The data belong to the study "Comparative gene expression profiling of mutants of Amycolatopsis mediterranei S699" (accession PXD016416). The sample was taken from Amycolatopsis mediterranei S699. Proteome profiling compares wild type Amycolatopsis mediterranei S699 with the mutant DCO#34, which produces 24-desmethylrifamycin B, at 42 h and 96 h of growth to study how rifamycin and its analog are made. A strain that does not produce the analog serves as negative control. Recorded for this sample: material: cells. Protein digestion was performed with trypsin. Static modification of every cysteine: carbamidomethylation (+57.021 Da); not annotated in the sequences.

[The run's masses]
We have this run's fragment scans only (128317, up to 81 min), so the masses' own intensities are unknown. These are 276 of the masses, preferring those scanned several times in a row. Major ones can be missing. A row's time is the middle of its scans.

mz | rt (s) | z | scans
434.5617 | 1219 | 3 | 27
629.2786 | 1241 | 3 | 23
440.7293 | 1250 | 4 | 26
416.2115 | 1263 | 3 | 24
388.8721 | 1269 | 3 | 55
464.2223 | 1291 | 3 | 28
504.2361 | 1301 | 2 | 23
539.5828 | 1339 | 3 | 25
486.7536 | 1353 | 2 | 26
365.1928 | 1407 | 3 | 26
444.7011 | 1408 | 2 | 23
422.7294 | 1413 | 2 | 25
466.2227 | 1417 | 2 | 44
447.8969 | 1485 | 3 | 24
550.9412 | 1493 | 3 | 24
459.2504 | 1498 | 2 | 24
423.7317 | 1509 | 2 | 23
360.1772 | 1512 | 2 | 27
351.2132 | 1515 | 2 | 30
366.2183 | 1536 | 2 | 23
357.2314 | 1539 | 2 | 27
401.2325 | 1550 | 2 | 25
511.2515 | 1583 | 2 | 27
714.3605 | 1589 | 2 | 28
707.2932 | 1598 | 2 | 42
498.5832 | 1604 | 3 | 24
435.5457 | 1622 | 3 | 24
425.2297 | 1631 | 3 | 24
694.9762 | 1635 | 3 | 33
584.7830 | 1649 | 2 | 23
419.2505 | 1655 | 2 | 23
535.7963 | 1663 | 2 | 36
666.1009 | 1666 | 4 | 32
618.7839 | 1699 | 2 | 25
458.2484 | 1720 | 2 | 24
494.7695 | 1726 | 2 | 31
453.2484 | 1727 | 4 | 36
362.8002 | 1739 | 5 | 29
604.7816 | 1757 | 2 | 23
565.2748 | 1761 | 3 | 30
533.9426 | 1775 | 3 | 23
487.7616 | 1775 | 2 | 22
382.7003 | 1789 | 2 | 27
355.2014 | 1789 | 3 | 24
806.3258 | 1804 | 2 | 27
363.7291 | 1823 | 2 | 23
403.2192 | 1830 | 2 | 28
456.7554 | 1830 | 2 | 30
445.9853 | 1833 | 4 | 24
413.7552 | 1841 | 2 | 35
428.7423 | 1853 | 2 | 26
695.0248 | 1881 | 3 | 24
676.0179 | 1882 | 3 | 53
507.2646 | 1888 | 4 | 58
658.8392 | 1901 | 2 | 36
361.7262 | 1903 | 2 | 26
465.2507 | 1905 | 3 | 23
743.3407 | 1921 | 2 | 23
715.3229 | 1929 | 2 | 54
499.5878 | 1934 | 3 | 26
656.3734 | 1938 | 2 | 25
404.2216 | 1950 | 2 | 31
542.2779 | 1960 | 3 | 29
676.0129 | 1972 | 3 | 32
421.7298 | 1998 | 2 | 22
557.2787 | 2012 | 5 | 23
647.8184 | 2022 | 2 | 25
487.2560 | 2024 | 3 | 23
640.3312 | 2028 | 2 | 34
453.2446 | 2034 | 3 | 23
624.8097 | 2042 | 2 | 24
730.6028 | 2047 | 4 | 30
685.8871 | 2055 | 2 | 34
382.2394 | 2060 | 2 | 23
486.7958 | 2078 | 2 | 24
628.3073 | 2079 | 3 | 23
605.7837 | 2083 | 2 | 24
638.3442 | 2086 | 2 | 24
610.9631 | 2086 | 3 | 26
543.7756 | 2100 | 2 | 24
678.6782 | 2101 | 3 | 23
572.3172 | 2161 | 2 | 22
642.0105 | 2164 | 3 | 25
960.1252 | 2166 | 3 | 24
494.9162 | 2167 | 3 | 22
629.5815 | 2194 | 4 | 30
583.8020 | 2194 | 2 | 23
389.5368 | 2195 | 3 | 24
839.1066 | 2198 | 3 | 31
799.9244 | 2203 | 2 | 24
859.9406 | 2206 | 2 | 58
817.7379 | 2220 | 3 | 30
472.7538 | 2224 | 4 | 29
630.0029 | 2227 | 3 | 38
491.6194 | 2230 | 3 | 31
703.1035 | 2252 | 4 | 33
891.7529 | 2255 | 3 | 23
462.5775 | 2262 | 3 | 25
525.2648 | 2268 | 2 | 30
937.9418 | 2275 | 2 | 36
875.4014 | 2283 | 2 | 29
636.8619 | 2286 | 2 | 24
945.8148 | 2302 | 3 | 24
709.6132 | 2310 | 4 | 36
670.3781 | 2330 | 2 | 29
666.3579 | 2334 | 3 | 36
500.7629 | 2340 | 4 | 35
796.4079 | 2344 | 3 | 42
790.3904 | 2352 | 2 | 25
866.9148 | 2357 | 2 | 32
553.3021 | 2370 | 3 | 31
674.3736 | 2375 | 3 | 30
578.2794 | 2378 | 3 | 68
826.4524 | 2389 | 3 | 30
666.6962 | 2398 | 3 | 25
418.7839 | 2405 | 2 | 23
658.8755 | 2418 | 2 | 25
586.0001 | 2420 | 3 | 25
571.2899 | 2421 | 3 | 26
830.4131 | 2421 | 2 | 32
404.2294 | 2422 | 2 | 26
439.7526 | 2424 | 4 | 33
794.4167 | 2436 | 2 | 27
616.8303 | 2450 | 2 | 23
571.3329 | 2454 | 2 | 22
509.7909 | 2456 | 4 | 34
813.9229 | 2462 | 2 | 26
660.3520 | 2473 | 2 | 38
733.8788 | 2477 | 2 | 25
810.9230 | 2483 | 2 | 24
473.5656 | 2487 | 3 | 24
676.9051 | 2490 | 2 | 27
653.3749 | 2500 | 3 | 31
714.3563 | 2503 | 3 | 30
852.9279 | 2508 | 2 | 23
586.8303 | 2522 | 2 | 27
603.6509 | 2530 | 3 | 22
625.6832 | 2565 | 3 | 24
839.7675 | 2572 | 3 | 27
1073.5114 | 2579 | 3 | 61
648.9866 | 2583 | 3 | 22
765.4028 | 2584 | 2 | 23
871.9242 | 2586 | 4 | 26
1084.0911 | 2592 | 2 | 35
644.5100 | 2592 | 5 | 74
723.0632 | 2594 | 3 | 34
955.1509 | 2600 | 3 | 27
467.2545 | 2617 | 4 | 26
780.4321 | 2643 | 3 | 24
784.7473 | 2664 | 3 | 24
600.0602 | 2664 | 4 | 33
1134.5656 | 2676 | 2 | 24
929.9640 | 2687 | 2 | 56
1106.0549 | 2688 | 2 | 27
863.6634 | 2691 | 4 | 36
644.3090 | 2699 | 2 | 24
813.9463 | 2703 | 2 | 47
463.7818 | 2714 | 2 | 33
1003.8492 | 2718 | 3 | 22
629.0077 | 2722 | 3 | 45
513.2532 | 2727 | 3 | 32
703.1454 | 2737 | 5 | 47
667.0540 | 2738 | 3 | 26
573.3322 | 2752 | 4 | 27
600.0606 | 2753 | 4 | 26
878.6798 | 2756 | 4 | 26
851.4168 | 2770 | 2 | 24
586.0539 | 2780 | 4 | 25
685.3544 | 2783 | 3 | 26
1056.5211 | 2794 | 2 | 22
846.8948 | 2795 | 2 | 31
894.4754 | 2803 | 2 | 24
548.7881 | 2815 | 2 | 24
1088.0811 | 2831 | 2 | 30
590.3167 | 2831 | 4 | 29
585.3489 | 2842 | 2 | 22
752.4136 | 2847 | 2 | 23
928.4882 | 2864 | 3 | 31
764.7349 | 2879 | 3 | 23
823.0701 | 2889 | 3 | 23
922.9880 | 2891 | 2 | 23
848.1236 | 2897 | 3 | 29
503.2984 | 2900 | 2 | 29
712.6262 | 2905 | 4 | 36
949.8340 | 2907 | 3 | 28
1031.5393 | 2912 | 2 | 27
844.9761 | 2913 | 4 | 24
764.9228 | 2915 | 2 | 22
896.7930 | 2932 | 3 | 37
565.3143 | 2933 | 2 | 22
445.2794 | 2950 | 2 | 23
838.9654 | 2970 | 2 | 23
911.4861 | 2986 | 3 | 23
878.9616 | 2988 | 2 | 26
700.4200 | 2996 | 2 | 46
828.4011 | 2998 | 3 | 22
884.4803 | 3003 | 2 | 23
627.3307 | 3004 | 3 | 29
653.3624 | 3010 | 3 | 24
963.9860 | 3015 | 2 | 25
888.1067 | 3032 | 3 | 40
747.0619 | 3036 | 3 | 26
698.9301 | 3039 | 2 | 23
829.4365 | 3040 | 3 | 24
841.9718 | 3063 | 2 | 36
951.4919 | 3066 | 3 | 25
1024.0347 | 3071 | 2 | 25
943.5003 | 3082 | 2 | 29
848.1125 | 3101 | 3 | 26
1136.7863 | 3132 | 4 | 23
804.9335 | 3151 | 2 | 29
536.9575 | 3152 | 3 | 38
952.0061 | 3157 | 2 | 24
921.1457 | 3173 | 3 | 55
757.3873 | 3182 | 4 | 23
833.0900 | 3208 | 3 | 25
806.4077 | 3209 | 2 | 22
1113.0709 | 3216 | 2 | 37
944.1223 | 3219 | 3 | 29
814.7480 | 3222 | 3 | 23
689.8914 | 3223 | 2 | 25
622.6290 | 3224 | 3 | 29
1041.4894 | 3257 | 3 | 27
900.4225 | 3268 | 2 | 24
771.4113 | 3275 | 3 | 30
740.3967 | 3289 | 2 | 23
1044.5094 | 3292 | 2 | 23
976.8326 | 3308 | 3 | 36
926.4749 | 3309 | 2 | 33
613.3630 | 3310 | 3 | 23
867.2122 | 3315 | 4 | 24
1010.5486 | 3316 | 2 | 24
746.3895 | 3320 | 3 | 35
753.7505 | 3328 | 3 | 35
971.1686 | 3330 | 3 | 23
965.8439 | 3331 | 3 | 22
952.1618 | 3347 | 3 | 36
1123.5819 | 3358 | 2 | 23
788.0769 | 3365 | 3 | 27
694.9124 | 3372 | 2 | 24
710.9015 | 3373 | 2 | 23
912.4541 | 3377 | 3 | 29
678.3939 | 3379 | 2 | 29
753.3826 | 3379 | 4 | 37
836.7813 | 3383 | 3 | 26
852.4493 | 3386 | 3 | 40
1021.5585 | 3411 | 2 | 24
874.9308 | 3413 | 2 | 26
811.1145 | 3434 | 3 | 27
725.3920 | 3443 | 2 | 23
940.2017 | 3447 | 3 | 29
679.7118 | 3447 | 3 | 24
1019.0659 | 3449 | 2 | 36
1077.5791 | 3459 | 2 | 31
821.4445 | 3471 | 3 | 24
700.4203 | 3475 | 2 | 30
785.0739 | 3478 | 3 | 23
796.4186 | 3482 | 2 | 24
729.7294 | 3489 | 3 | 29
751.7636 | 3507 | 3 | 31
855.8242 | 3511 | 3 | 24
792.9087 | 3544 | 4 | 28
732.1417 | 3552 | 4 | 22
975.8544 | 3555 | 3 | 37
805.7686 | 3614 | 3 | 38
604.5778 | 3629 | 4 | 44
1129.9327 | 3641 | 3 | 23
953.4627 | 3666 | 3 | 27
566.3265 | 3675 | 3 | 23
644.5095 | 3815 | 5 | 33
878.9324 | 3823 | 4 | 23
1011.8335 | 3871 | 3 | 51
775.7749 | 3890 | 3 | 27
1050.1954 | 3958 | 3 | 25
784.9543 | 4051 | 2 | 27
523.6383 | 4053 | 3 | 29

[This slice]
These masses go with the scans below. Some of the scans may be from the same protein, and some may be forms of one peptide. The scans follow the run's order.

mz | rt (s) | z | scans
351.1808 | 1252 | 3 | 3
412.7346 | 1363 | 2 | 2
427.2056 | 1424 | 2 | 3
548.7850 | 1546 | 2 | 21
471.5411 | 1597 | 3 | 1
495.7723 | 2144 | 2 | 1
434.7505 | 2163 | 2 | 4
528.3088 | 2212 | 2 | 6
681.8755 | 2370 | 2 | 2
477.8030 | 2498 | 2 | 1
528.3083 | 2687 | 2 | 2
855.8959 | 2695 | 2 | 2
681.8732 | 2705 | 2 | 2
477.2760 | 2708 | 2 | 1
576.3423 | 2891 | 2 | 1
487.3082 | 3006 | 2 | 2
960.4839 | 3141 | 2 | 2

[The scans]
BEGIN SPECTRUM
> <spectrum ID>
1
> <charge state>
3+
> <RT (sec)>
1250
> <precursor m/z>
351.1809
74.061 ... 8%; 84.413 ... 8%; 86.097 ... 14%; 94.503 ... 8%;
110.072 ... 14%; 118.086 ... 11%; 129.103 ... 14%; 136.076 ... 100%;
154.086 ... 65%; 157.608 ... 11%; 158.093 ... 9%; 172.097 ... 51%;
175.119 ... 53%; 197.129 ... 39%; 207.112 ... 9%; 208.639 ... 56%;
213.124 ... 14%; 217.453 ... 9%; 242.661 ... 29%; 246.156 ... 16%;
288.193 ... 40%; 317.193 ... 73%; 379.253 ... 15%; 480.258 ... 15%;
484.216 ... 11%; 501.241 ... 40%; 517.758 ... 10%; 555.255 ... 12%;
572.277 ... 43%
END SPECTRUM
Fragment assignments: 175.119 [y1], 246.156 [y2], 317.193 [y3], 480.258 [y4], 501.241 [b4], 572.277 [b5], 158.093 [y1-NH3], 484.216 [b4-NH3], 555.255 [b5-NH3], 74.061 [imm(T)], 136.076 [imm(Y)]
Hits: {"QRTDAYAAR": "99%"}

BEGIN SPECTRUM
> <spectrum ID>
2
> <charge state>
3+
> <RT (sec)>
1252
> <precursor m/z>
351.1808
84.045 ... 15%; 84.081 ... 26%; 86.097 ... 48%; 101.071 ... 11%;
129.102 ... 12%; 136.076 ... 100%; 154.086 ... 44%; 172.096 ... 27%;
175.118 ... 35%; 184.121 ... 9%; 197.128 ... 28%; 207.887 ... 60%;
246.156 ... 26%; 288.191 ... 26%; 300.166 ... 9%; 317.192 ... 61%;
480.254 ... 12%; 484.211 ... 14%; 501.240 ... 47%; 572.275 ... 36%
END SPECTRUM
The same precursor as scan 1 and at about the same time. The peaks in common include that scan's b4, b5, y1, y2, y3 and y4.
Fragment assignments: 175.118 [y1], 246.156 [y2], 317.192 [y3], 480.254 [y4], 501.240 [b4], 572.275 [b5], 300.166 [y3-NH3], 484.211 [b4-NH3], 101.071 [a1], 84.045 [imm(Q-NH3)], 136.076 [imm(Y)]
Hits: {"QRTDAYAAR": "99%"}

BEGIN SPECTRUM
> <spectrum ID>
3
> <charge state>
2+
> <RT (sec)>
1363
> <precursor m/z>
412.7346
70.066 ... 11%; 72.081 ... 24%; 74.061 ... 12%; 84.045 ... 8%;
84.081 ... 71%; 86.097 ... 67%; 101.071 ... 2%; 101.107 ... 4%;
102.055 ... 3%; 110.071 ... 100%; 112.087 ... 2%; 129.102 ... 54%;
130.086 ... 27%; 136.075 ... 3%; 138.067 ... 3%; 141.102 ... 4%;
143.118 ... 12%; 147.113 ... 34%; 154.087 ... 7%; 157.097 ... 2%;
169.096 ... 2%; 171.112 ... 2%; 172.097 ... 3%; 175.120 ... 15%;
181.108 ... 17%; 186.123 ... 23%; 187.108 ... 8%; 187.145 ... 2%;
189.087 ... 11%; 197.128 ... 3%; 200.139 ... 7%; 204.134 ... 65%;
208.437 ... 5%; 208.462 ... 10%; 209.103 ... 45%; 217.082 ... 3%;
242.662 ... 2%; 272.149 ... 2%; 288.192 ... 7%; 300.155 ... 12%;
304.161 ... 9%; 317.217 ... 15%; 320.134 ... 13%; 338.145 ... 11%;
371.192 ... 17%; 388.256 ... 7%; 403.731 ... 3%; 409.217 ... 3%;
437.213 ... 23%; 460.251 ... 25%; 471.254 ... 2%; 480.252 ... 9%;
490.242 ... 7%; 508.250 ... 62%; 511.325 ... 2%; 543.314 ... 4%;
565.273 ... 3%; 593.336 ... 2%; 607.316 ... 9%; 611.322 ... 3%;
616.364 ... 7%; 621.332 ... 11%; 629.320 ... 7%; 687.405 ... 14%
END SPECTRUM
Fragment assignments: 147.113 [y1], 204.134 [y2], 317.217 [y3], 388.256 [y4], 616.364 [y6], 687.405 [y7], 209.103 [b2], 338.145 [b3], 437.213 [b4], 508.250 [b5], 621.332 [b6], 129.102 [y1-H2O], 130.086 [y1-NH3], 186.123 [y2-H2O], 187.108 [y2-NH3], 320.134 [b3-H2O], 490.242 [b5-H2O], 181.108 [a2], 409.217 [a4], 480.252 [a5], 593.336 [a6], 403.731 [precursor-H2O++], 143.118 [int VA-CO], 171.112 [int VA], 300.155 [int AEV], 371.192 [int AEVA], 72.081 [imm(V)], 84.045 [imm(E-H2O)], 84.081 [imm(K-NH3)], 86.097 [imm(L/I)], 101.107 [imm(K)], 102.055 [imm(E)], 110.071 [imm(H)]
Hits: {"HAEVAIGK": "99%"}

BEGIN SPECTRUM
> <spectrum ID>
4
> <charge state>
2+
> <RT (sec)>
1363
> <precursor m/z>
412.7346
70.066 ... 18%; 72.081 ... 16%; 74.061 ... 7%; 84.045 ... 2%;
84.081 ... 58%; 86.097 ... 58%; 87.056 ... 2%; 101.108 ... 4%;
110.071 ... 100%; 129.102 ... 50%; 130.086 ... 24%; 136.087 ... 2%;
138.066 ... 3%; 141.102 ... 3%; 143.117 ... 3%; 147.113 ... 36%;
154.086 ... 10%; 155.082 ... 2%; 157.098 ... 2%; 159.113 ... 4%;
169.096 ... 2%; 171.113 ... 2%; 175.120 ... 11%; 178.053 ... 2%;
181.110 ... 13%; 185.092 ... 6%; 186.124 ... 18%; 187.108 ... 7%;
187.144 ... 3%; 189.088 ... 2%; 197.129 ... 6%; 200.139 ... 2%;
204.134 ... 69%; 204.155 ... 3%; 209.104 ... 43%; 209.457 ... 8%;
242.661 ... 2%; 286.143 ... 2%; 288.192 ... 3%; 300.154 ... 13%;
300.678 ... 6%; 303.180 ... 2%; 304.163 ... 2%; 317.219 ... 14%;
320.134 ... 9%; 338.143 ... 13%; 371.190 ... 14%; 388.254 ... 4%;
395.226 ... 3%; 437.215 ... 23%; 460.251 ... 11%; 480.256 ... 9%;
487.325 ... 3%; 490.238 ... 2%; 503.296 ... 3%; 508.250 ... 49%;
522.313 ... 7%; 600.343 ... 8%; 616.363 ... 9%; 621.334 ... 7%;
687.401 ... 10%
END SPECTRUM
The same precursor as scan 3 and at about the same time. Shared peaks include that scan's b5, b6, y1, y2, y3, y4, y6 and y7.
Fragment assignments: 147.113 [y1], 204.134 [y2], 317.219 [y3], 388.254 [y4], 487.325 [y5], 616.363 [y6], 687.401 [y7], 209.104 [b2], 338.143 [b3], 437.215 [b4], 508.250 [b5], 621.334 [b6], 129.102 [y1-H2O], 130.086 [y1-NH3], 186.124 [y2-H2O], 187.108 [y2-NH3], 320.134 [b3-H2O], 490.238 [b5-H2O], 181.110 [a2], 480.256 [a5], 143.117 [int VA-CO], 171.113 [int VA], 300.154 [int AEV], 371.190 [int AEVA], 72.081 [imm(V)], 84.045 [imm(E-H2O)], 84.081 [imm(K-NH3)], 86.097 [imm(L/I)], 101.108 [imm(K)], 110.071 [imm(H)]
Hits: {"HAEVAIGK": "99%"}

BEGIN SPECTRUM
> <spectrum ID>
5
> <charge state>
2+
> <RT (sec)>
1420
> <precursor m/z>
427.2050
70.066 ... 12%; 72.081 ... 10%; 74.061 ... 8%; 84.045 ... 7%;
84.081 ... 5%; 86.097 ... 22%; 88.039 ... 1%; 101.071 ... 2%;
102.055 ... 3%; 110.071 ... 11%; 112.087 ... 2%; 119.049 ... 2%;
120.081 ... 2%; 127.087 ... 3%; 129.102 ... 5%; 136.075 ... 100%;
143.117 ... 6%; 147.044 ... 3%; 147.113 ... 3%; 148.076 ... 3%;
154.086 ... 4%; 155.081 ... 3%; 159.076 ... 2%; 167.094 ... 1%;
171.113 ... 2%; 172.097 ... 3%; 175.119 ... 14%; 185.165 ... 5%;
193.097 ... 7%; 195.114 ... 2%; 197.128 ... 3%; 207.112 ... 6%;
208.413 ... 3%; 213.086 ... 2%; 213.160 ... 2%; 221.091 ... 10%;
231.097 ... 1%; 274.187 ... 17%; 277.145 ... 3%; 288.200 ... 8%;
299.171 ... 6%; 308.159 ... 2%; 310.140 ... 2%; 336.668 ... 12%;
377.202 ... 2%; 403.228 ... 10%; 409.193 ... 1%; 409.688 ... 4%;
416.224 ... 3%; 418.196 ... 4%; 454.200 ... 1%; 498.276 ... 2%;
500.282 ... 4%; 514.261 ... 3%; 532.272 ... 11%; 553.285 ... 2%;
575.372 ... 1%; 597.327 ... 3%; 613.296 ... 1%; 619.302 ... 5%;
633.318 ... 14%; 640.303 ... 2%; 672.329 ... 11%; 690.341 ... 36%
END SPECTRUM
Fragment assignments: 175.119 [y1], 274.187 [y2], 403.228 [y3], 532.272 [y4], 633.318 [y5], 690.341 [y6], 221.091 [b2], 514.261 [y4-H2O], 308.159 [y5-H2O++], 672.329 [y6-H2O], 336.668 [y6-H2O++], 193.097 [a2], 418.196 [precursor-H2O++], 159.076 [int GT], 213.086 [int TE-H2O], 231.097 [int TE], 72.081 [imm(V)], 74.061 [imm(T)], 84.045 [imm(E-H2O)], 102.055 [imm(E)], 112.087 [imm(R-NH3)], 136.075 [imm(Y)]
Hits: {"YGTEEVR": "99%"}

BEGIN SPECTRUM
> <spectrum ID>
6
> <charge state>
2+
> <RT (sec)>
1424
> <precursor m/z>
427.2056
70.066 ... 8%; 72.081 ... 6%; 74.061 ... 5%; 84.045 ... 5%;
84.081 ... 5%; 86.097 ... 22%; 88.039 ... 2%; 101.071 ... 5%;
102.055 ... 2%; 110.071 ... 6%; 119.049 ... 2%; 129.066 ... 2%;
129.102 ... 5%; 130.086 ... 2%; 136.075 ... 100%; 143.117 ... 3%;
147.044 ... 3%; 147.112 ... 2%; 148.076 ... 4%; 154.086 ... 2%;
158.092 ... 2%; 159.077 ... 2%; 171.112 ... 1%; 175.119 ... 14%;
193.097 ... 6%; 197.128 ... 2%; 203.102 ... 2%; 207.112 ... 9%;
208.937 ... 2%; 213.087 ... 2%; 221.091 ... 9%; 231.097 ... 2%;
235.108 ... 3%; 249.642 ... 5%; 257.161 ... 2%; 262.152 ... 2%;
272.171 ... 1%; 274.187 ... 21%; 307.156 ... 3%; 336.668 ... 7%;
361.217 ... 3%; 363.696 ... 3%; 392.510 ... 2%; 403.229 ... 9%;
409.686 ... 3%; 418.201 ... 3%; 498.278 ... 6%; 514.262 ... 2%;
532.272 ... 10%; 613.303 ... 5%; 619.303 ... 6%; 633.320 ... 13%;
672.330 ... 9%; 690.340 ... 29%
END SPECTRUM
The same precursor as scan 5 and at about the same time. The peaks in common include that scan's b2, y1, y2, y3, y4, y5 and y6.
Fragment assignments: 175.119 [y1], 274.187 [y2], 403.229 [y3], 532.272 [y4], 633.320 [y5], 690.340 [y6], 221.091 [b2], 158.092 [y1-NH3], 257.161 [y2-NH3], 514.262 [y4-H2O], 672.330 [y6-H2O], 336.668 [y6-H2O++], 193.097 [a2], 418.201 [precursor-H2O++], 159.077 [int GT], 203.102 [int TE-CO], 213.087 [int TE-H2O], 231.097 [int TE], 72.081 [imm(V)], 74.061 [imm(T)], 84.045 [imm(E-H2O)], 102.055 [imm(E)], 136.075 [imm(Y)]
Hits: {"YGTEEVR": "99%"}

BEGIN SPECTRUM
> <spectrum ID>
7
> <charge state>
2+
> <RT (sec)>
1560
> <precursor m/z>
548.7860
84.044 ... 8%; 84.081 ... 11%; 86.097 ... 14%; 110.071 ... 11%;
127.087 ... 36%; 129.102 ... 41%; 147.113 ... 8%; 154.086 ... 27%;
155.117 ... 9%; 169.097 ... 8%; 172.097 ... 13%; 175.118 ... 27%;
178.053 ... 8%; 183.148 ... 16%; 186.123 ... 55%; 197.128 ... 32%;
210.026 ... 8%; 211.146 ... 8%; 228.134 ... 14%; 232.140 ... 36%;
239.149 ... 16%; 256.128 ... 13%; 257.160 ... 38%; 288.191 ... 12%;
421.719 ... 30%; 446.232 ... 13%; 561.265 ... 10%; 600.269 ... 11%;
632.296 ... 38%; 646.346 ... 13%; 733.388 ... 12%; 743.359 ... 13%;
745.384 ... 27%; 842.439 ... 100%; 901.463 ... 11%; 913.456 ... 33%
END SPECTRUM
Fragment assignments: no assignments
Hits: not identified

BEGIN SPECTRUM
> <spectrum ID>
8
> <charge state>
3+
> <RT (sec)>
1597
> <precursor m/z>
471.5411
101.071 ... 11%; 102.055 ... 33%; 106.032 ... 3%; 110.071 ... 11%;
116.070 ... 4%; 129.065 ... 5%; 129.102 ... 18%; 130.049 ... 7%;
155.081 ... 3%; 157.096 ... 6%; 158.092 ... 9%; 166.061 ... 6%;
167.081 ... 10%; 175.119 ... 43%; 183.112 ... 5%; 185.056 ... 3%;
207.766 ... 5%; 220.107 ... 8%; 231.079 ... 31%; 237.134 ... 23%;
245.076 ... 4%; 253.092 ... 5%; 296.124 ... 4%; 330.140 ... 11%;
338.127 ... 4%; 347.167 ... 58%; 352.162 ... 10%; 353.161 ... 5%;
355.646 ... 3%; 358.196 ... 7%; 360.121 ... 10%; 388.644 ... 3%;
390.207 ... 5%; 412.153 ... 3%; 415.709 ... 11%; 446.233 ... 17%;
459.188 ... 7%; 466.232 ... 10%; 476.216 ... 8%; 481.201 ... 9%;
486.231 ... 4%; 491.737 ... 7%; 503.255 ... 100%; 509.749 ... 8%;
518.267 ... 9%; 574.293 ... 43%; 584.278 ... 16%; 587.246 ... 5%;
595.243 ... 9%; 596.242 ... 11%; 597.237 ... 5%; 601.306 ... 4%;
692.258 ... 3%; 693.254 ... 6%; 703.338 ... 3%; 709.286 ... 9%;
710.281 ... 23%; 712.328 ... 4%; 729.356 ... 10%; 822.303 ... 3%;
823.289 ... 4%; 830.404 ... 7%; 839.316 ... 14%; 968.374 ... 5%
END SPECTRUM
Fragment assignments: no assignments
Hits: unidentified
A peptide near this m/z would explain some peaks: VHDENNEAGVGDR (3+), giving 175.119 [y1], 237.134 [b2], 347.167 [y3], 352.162 [b3], 446.233 [y4], 481.201 [b4], 503.255 [y5], 574.293 [y6], 595.243 [b5], 703.338 [y7], 709.286 [b6]

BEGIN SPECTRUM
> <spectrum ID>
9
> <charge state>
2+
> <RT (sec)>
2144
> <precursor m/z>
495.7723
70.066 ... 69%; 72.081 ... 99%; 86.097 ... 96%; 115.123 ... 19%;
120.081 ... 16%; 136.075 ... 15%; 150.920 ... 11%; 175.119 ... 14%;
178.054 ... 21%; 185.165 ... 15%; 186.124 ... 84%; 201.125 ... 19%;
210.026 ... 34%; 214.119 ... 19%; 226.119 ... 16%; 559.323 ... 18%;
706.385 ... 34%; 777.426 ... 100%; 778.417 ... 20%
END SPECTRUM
Fragment assignments: 175.119 [y1], 559.323 [y5], 706.385 [y6], 777.426 [y7], 214.119 [b2], 186.124 [a2], 72.081 [imm(V)], 120.081 [imm(F)]
Hits: {"NVAFVEGVR": "99%"}

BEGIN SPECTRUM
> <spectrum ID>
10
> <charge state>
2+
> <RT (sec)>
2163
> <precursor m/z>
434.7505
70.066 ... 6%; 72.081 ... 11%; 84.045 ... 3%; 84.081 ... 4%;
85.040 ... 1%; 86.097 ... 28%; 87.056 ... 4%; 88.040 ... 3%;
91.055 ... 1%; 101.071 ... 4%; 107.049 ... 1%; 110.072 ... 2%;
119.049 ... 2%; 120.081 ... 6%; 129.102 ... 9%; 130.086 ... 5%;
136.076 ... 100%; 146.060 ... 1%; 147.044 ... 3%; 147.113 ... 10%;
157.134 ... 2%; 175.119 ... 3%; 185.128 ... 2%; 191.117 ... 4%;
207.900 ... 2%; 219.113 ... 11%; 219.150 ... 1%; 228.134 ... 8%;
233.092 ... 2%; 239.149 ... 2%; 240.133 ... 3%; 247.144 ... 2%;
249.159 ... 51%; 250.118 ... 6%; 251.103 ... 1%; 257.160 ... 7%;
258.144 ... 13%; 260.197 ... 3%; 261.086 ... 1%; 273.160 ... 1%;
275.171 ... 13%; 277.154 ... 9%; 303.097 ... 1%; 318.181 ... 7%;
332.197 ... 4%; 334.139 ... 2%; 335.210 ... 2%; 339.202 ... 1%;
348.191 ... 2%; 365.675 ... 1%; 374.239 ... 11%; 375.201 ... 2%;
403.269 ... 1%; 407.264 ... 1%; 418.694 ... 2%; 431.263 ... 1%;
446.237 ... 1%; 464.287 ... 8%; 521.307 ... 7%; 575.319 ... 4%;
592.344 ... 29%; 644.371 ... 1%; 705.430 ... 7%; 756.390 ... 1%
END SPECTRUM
Fragment assignments: 147.113 [y1], 275.171 [y2], 374.239 [y3], 521.307 [y4], 592.344 [y5], 705.430 [y6], 277.154 [b2], 348.191 [b3], 129.102 [y1-H2O], 130.086 [y1-NH3], 257.160 [y2-H2O], 258.144 [y2-NH3], 575.319 [y5-NH3], 249.159 [a2], 157.134 [int LA-CO], 185.128 [int LA], 191.117 [int AF-CO], 219.113 [int AF], 219.150 [int FV-CO], 228.134 [int VQ], 247.144 [int FV], 318.181 [int AFV], 332.197 [int LAF], 375.201 [int FVQ], 431.263 [int LAFV], 446.237 [int AFVQ], 72.081 [imm(V)], 84.045 [imm(Q-NH3)], 84.081 [imm(K-NH3)], 86.097 [imm(L/I)], 101.071 [imm(Q)], 120.081 [imm(F)], 136.076 [imm(Y)]
Hits: {"YLAFVQK": "99%"}

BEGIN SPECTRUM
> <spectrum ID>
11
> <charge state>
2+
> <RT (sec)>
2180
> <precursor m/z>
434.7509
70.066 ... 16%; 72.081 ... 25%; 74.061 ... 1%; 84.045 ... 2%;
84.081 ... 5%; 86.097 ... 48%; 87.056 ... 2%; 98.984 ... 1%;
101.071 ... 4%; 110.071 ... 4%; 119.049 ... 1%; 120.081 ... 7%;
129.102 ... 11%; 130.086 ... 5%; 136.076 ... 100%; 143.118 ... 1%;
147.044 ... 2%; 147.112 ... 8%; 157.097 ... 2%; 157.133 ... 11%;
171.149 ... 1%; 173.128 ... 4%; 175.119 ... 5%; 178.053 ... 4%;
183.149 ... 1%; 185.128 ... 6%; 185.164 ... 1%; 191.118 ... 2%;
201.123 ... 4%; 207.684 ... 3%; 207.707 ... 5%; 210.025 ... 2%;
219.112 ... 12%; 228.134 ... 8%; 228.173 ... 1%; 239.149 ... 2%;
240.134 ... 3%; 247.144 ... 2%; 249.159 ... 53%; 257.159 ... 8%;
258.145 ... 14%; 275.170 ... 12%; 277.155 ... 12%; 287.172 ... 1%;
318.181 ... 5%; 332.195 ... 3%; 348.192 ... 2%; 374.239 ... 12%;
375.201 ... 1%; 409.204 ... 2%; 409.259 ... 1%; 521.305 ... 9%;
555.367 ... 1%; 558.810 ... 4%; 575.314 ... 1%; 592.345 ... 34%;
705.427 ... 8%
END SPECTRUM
Same precursor as scan 10 and at about the same time. Shared peaks include scan 10's b2, b3, y1, y2, y3, y4, y5 and y6.
Fragment assignments: 147.112 [y1], 275.170 [y2], 374.239 [y3], 521.305 [y4], 592.345 [y5], 705.427 [y6], 277.155 [b2], 348.192 [b3], 129.102 [y1-H2O], 130.086 [y1-NH3], 257.159 [y2-H2O], 258.145 [y2-NH3], 575.314 [y5-NH3], 249.159 [a2], 157.133 [int LA-CO], 185.128 [int LA], 191.118 [int AF-CO], 219.112 [int AF], 228.134 [int VQ], 247.144 [int FV], 318.181 [int AFV], 332.195 [int LAF], 375.201 [int FVQ], 72.081 [imm(V)], 84.045 [imm(Q-NH3)], 84.081 [imm(K-NH3)], 86.097 [imm(L/I)], 101.071 [imm(Q)], 120.081 [imm(F)], 136.076 [imm(Y)]
Hits: {"YLAFVQK": "99%"}

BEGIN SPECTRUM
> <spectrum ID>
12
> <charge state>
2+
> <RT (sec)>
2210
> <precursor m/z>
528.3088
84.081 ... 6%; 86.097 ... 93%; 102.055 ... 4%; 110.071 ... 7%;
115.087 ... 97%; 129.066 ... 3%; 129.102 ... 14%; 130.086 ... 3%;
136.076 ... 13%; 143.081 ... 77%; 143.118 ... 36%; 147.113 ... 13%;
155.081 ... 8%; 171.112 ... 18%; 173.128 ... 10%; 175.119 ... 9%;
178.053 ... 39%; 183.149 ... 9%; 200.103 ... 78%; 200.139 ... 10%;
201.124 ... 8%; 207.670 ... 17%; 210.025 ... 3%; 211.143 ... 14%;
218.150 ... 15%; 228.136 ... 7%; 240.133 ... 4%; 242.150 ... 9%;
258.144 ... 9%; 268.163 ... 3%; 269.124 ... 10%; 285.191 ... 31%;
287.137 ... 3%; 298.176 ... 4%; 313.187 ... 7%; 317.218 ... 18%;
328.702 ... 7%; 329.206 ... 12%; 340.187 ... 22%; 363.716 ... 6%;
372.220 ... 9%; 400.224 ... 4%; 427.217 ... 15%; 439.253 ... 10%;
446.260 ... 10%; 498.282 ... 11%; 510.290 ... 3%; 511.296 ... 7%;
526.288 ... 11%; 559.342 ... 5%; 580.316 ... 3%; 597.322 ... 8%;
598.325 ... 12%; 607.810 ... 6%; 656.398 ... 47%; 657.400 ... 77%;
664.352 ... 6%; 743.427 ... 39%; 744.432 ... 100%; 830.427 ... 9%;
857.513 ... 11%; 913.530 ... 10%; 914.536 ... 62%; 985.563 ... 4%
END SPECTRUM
Fragment assignments: 147.113 [y1], 218.150 [y2], 317.218 [y3], 446.260 [y4], 559.342 [y5], 656.398 [y6], 328.702 [y6++], 743.427 [y7], 372.220 [y7++], 913.530 [y9], 143.081 [b2], 200.103 [b3], 313.187 [b4], 129.102 [y1-H2O], 130.086 [y1-NH3], 200.139 [y2-H2O], 201.124 [y2-NH3], 115.087 [a2], 285.191 [a4], 129.066 [int AG], 143.118 [int GL-CO], 171.112 [int GL], 183.149 [int PL-CO], 211.143 [int PL], 240.133 [int GLS-H2O], 242.150 [int AGL], 258.144 [int GLS], 298.176 [int LSP], 340.187 [int PLE], 427.217 [int SPLE], 439.253 [int PLEV], 510.290 [int PLEVA], 84.081 [imm(K-NH3)], 86.097 [imm(L/I)], 102.055 [imm(E)]
Hits: {"AAGLSPLEVAK": "99%"}

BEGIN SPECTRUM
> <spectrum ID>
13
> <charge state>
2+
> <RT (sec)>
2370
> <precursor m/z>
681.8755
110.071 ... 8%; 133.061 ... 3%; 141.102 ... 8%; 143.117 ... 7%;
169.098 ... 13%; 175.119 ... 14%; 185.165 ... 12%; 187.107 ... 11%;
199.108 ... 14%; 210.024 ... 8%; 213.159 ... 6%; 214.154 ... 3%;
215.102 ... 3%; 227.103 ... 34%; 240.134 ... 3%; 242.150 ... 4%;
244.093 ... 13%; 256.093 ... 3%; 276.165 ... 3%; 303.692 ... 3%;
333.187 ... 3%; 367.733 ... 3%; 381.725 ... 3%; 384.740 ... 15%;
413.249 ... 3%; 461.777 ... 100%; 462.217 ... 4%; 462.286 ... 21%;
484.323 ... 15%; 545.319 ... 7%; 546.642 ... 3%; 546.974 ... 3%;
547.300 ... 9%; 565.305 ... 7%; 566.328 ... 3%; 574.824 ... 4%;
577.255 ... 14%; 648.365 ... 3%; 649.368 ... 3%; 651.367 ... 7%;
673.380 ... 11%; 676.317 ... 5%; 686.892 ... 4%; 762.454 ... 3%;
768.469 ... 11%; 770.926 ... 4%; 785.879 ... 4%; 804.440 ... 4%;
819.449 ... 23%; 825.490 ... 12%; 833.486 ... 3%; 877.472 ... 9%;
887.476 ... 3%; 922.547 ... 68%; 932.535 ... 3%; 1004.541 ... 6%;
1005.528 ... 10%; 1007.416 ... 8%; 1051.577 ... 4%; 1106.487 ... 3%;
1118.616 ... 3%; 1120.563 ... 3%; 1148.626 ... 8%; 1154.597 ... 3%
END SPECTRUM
Fragment assignments: 175.119 [y1], 768.469 [y7], 384.740 [y7++], 825.490 [y8], 413.249 [y8++], 922.547 [y9], 461.777 [y9++], 1051.577 [y10], 1148.626 [y11], 574.824 [y11++], 215.102 [b2], 577.255 [b6-H2O], 187.107 [a2], 185.165 [int VL-CO], 199.108 [int PE-CO], 213.159 [int VL], 227.103 [int PE]
Hits: {"DVPEPGPGQVLVR": "99%"}

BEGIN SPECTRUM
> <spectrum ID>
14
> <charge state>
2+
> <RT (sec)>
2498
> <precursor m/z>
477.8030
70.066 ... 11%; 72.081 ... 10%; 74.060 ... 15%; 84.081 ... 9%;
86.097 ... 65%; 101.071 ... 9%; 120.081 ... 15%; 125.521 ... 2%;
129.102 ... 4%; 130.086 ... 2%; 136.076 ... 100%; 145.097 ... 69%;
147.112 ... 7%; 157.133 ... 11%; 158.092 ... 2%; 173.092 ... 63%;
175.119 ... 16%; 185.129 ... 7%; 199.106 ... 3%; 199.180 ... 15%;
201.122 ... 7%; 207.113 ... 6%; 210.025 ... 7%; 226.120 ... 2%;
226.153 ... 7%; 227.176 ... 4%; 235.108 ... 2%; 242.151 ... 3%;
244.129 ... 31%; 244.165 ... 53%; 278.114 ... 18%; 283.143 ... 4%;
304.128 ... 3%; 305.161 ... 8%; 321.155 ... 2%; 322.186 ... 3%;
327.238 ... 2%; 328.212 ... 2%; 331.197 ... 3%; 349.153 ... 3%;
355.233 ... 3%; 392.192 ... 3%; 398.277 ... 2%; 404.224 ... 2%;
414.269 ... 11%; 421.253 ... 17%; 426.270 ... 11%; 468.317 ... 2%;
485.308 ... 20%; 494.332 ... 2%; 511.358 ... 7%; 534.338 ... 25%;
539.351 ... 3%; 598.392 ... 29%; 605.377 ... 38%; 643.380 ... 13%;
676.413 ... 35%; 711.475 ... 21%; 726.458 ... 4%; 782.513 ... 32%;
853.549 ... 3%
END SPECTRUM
Fragment assignments: 147.112 [y1], 244.165 [y2], 414.269 [y4], 485.308 [y5], 598.392 [y6], 711.475 [y7], 782.513 [y8], 853.549 [y9], 173.092 [b2], 244.129 [b3], 129.102 [y1-H2O], 130.086 [y1-NH3], 226.153 [y2-H2O], 226.120 [b3-H2O], 74.060 [a1], 145.097 [a2], 157.133 [int AL-CO], 185.129 [int AL], 199.180 [int LL-CO], 227.176 [int LL], 242.151 [int LAG], 355.233 [int LLAG], 70.066 [imm(P)], 84.081 [imm(K-NH3)], 86.097 [imm(L/I)]
Hits: {"TAALLAGLPK": "99%"}
Looks chimeric with: GGYAAIVFR (2+), giving 175.119 [y1], 278.114 [b3], 322.186 [y2], 349.153 [b4], 421.253 [y3], 534.338 [y4], 605.377 [y5], 676.413 [y6]

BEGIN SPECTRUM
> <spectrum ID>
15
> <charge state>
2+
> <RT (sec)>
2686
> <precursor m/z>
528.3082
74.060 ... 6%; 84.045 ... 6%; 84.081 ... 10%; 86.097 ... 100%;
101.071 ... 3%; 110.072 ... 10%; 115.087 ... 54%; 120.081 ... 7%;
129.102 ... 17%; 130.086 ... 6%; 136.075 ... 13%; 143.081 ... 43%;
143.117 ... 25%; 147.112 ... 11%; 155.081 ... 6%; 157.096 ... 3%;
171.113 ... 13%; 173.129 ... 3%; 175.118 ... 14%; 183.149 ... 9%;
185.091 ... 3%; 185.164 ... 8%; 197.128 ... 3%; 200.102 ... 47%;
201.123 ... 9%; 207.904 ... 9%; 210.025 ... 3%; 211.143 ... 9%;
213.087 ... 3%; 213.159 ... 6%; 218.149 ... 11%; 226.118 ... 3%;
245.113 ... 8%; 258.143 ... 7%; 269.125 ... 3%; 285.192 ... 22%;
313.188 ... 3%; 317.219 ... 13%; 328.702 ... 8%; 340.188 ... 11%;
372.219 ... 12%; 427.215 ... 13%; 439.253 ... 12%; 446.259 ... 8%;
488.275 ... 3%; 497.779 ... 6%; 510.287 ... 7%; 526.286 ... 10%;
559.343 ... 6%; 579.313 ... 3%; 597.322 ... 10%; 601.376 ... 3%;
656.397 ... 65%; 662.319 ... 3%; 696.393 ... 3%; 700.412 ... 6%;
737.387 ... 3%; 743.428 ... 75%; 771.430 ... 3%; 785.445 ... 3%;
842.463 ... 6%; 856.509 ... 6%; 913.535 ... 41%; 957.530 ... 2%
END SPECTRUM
The same precursor as scan 12, but 8 min later. Shared peaks include that scan's y3, y4, y5, y6, y6++, y7, y7++ and y9.
Fragment assignments: 147.112 [y1], 218.149 [y2], 317.219 [y3], 446.259 [y4], 559.343 [y5], 656.397 [y6], 328.702 [y6++], 743.428 [y7], 372.219 [y7++], 856.509 [y8], 913.535 [y9], 143.081 [b2], 200.102 [b3], 313.188 [b4], 129.102 [y1-H2O], 130.086 [y1-NH3], 201.123 [y2-NH3], 115.087 [a2], 285.192 [a4], 143.117 [int GL-CO], 157.096 [int SP-CO], 171.113 [int GL], 183.149 [int PL-CO], 185.091 [int SP], 211.143 [int PL], 258.143 [int GLS], 340.188 [int PLE], 427.215 [int SPLE], 439.253 [int PLEV], 510.287 [int PLEVA], 84.045 [imm(E-H2O)], 84.081 [imm(K-NH3)], 86.097 [imm(L/I)]
Hits: {"AAGLSPLEVAK": "99%"}

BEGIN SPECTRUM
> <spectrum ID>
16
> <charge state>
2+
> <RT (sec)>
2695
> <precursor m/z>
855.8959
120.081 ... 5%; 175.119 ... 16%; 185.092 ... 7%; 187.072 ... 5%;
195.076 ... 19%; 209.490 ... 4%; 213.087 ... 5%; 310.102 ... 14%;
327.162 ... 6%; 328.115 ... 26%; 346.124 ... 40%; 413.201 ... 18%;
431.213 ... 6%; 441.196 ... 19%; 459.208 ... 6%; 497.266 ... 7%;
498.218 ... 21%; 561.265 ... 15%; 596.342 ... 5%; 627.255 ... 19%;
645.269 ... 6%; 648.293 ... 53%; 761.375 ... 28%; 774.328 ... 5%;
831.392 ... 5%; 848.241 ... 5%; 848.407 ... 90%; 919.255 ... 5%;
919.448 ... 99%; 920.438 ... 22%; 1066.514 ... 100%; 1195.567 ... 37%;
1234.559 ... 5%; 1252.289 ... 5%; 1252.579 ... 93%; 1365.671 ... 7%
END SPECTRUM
Fragment assignments: 175.119 [y1], 561.265 [y4], 648.293 [y5], 761.375 [y6], 848.407 [y7], 919.448 [y8], 1066.514 [y9], 1195.567 [y10], 1252.579 [y11], 1365.671 [y12], 346.124 [b3], 459.208 [b4], 645.269 [b6], 831.392 [y7-NH3], 1234.559 [y11-H2O], 213.087 [b2-H2O], 328.115 [b3-H2O], 441.196 [b4-H2O], 498.218 [b5-H2O], 627.255 [b6-H2O], 774.328 [b7-H2O], 431.213 [a4], 187.072 [int GE], 120.081 [imm(F)]
Hits: {"ETDLGEFASLSEQER": "99%"}

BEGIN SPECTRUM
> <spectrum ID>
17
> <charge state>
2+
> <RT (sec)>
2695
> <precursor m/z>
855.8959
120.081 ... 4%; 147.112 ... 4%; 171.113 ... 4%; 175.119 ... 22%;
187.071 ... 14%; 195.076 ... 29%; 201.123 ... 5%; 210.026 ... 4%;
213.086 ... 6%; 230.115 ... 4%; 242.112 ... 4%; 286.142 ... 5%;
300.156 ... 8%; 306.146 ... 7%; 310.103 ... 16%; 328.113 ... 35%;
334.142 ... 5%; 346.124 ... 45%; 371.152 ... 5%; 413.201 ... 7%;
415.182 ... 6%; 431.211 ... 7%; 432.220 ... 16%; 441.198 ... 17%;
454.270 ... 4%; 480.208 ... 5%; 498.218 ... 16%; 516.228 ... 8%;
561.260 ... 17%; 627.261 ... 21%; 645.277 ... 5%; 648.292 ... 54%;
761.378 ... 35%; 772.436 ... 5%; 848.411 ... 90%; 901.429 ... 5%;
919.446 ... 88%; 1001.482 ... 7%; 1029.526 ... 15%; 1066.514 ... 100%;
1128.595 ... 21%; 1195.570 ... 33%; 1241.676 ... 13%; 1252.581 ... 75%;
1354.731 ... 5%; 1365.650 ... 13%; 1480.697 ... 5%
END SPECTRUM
Same precursor as scan 16 and at about the same time. Recurring here: that scan's y5, y6, y7, y8, y9, y10, y11 and y12.
Fragment assignments: 175.119 [y1], 432.220 [y3], 561.260 [y4], 648.292 [y5], 761.378 [y6], 848.411 [y7], 919.446 [y8], 1066.514 [y9], 1195.570 [y10], 1252.581 [y11], 1365.650 [y12], 1480.697 [y13], 346.124 [b3], 516.228 [b5], 645.277 [b6], 901.429 [y8-H2O], 213.086 [b2-H2O], 328.113 [b3-H2O], 441.198 [b4-H2O], 498.218 [b5-H2O], 627.261 [b6-H2O], 171.113 [int LG], 187.071 [int GE], 201.123 [int SL], 286.142 [int DLG], 300.156 [int LGE], 306.146 [int FAS], 334.142 [int GEF], 415.182 [int DLGE], 120.081 [imm(F)]
Hits: {"ETDLGEFASLSEQER": "99%"}

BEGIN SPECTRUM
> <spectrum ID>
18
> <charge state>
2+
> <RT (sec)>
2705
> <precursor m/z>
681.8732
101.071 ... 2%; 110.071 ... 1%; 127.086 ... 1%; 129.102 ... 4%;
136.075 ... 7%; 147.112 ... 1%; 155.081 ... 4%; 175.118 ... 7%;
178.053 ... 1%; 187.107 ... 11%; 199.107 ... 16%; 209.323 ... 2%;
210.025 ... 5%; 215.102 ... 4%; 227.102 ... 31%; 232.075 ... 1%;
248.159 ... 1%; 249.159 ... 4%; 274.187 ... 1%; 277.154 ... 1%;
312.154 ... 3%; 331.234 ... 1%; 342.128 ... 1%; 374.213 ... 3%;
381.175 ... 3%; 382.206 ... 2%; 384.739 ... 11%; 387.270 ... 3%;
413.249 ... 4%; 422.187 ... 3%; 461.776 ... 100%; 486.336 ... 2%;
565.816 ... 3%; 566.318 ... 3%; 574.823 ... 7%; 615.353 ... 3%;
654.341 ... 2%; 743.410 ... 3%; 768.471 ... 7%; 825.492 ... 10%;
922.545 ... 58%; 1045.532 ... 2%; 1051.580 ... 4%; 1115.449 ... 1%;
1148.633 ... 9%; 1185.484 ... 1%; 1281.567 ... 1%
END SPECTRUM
The same precursor as scan 13, but 6 min later. Recurring here: that scan's y7++, y8, y8++, y9, y9++, y10, y11 and y11++.
Fragment assignments: 175.118 [y1], 274.187 [y2], 387.270 [y3], 486.336 [y4], 768.471 [y7], 384.739 [y7++], 825.492 [y8], 413.249 [y8++], 922.545 [y9], 461.776 [y9++], 1051.580 [y10], 1148.633 [y11], 574.823 [y11++], 215.102 [b2], 312.154 [b3], 565.816 [y11-H2O++], 615.353 [y12-H2O++], 187.107 [a2], 127.086 [int PG-CO], 155.081 [int PG], 199.107 [int PE-CO], 227.102 [int PE], 381.175 [int PEPG], 382.206 [int PGQV], 101.071 [imm(Q)], 566.318 [y11-H2O++ isotope]
Hits: {"DVPEPGPGQVLVR": "99%"}

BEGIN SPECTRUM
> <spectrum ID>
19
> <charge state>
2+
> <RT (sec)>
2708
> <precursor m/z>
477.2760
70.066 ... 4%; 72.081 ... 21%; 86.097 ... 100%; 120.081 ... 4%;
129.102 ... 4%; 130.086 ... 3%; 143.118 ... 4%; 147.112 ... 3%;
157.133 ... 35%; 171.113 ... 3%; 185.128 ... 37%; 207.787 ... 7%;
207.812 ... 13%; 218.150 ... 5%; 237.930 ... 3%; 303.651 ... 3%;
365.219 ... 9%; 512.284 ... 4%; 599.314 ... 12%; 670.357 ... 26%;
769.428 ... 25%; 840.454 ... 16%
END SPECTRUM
Fragment assignments: 147.112 [y1], 218.150 [y2], 365.219 [y3], 512.284 [y4], 599.314 [y5], 670.357 [y6], 769.428 [y7], 840.454 [y8], 185.128 [b2], 129.102 [y1-H2O], 130.086 [y1-NH3], 157.133 [a2], 143.118 [int AV-CO], 171.113 [int AV], 72.081 [imm(V)], 86.097 [imm(L/I)], 120.081 [imm(F)]
Hits: {"IAVASFFAK": "99%"}

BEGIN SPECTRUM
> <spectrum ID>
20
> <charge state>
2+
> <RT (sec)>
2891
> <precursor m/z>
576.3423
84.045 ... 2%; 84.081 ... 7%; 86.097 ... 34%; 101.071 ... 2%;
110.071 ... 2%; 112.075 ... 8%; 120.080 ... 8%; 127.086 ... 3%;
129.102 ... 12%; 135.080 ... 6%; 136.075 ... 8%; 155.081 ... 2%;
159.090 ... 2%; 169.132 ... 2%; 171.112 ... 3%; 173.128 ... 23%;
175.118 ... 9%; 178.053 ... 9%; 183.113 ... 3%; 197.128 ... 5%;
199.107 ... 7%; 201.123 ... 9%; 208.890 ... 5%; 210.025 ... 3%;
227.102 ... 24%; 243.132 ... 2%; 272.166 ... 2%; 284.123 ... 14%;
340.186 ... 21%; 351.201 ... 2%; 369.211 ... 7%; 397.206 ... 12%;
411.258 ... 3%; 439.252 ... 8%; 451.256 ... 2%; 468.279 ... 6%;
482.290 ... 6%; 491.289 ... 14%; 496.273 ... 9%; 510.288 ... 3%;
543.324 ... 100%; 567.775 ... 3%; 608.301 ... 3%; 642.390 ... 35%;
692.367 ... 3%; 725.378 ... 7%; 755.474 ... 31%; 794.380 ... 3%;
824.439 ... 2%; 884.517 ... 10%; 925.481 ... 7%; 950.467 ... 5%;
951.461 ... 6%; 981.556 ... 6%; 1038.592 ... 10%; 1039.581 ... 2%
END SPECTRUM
Fragment assignments: 175.118 [y1], 543.324 [y5], 272.166 [y5++], 642.390 [y6], 755.474 [y7], 884.517 [y8], 491.289 [y9++], 1038.592 [y10], 171.112 [b2], 397.206 [b4], 510.288 [b5], 369.211 [a4], 127.086 [int GP-CO], 155.081 [int GP], 169.132 [int VP-CO], 197.128 [int VP], 199.107 [int PE-CO], 227.102 [int PE], 243.132 [int EL], 284.123 [int GPE], 340.186 [int PEL], 439.252 [int PELV], 84.045 [imm(E-H2O)], 86.097 [imm(L/I)]
Hits: {"IGPELVPVATR": "99%"}

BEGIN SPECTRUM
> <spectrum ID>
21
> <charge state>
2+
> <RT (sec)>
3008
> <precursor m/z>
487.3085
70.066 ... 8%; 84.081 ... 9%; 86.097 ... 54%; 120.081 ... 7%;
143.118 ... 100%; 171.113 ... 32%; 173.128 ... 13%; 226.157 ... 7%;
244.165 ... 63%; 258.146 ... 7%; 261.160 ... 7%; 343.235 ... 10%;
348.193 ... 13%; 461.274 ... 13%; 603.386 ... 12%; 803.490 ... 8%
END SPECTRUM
Fragment assignments: 244.165 [y2], 343.235 [y3], 603.386 [y5], 803.490 [y7], 171.113 [b2], 258.146 [b3], 226.157 [y2-H2O], 143.118 [a2], 261.160 [int LF], 348.193 [int SLF], 461.274 [int LSLF], 70.066 [imm(P)], 84.081 [imm(K-NH3)], 86.097 [imm(L/I)], 120.081 [imm(F)]
Hits: {"GLSLFLVPK": "99%"}

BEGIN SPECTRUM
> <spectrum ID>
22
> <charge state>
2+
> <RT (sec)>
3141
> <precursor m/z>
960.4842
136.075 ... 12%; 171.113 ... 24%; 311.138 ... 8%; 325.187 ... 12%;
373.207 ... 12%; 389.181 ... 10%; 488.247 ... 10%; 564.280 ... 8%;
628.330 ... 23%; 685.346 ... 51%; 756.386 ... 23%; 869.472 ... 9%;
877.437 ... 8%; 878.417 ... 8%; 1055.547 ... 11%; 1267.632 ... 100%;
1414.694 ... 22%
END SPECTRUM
Fragment assignments: 373.207 [y3], 628.330 [y6], 685.346 [y7], 756.386 [y8], 869.472 [y9], 1055.547 [y10], 1267.632 [y12], 1414.694 [y13], 171.113 [b2], 325.187 [b4-H2O], 488.247 [b5-H2O], 311.138 [int YF], 136.075 [imm(Y)]
Hits: {"VAATYFPDWLAGPGTPEK": "99%"}

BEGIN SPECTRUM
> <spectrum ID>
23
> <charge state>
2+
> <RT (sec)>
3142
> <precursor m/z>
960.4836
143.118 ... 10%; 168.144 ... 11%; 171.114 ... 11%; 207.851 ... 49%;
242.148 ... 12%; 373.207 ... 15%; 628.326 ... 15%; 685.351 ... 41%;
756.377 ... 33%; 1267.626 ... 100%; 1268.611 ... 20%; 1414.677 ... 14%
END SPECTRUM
The same precursor as scan 22 and at about the same time. Shared peaks include that scan's b2, y3, y6, y7, y8, y12 and y13.
Fragment assignments: 373.207 [y3], 628.326 [y6], 685.351 [y7], 756.377 [y8], 1267.626 [y12], 1414.677 [y13], 171.114 [b2], 242.148 [b3], 143.118 [a2]
Hits: {"VAATYFPDWLAGPGTPEK": "90%"}

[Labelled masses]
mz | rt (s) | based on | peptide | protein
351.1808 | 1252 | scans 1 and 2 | QRTDAYAAR | Acetyl-CoA acetyltransferase (A0A9R0NV10)
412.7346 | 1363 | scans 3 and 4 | HAEVAIGK | Broad-specificity linear acyl-CoA dehydrogenase FadE5 (A0A9R0P7N1)
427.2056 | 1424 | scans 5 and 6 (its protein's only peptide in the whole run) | YGTEEVR | ATP/GTP-binding protein (A0A9R0P545) (rests on one peptide)
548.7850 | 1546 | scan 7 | unlabelled | -
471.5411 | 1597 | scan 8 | unlabelled | -
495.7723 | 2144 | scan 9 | NVAFVEGVR | Acetyl-CoA acetyltransferase (A0A9R0NV10)
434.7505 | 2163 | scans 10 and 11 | YLAFVQK | Beta-lactamase class B (A0A9R0NQR1)
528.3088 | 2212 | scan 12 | AAGLSPLEVAK | Beta-lactamase class B (A0A9R0NQR1)
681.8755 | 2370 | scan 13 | DVPEPGPGQVLVR | NADPH:quinone reductase and related Zn-dependent oxidoreductase (A0A9R0UAK9)
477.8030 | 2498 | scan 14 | TAALLAGLPK | Acetyl-CoA acetyltransferase (A0A9R0NV10)
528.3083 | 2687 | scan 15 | AAGLSPLEVAK | Beta-lactamase class B (A0A9R0NQR1)
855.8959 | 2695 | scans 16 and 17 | ETDLGEFASLSEQER | Beta-lactamase class B (A0A9R0NQR1)
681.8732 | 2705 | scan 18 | DVPEPGPGQVLVR | NADPH:quinone reductase and related Zn-dependent oxidoreductase (A0A9R0UAK9)
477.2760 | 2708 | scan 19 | IAVASFFAK | Broad-specificity linear acyl-CoA dehydrogenase FadE5 (A0A9R0P7N1)
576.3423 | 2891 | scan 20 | IGPELVPVATR | Acetyl-CoA acetyltransferase (A0A9R0NV10)
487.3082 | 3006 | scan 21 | GLSLFLVPK | Broad-specificity linear acyl-CoA dehydrogenase FadE5 (A0A9R0P7N1)
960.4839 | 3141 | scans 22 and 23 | VAATYFPDWLAGPGTPEK | NADPH:quinone reductase and related Zn-dependent oxidoreductase (A0A9R0UAK9)

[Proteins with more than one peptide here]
- Scans 1, 2, 9, 14 and 20: 4 peptides of Acetyl-CoA acetyltransferase (RAM_13370, A0A9R0NV10). These scans cover residues 3-11, 72-81, 167-175 and 189-199 of its 396 residues.
- Scans 3, 4, 19 and 21: 3 peptides of Broad-specificity linear acyl-CoA dehydrogenase FadE5 (RAM_47165, A0A9R0P7N1). These scans cover residues 229-237, 551-558 and 575-583 of its 611 residues.
- Scans 10, 11, 12, 15, 16 and 17: 3 peptides of Beta-lactamase class B (RAM_02025, A0A9R0NQR1). These scans cover residues 226-232 and 239-264 of its 306 residues.
- Scans 13, 18, 22 and 23: 2 peptides of NADPH:quinone reductase and related Zn-dependent oxidoreductase (RAM_26390, A0A9R0UAK9). These scans cover residues 19-31 and 83-100 of its 333 residues.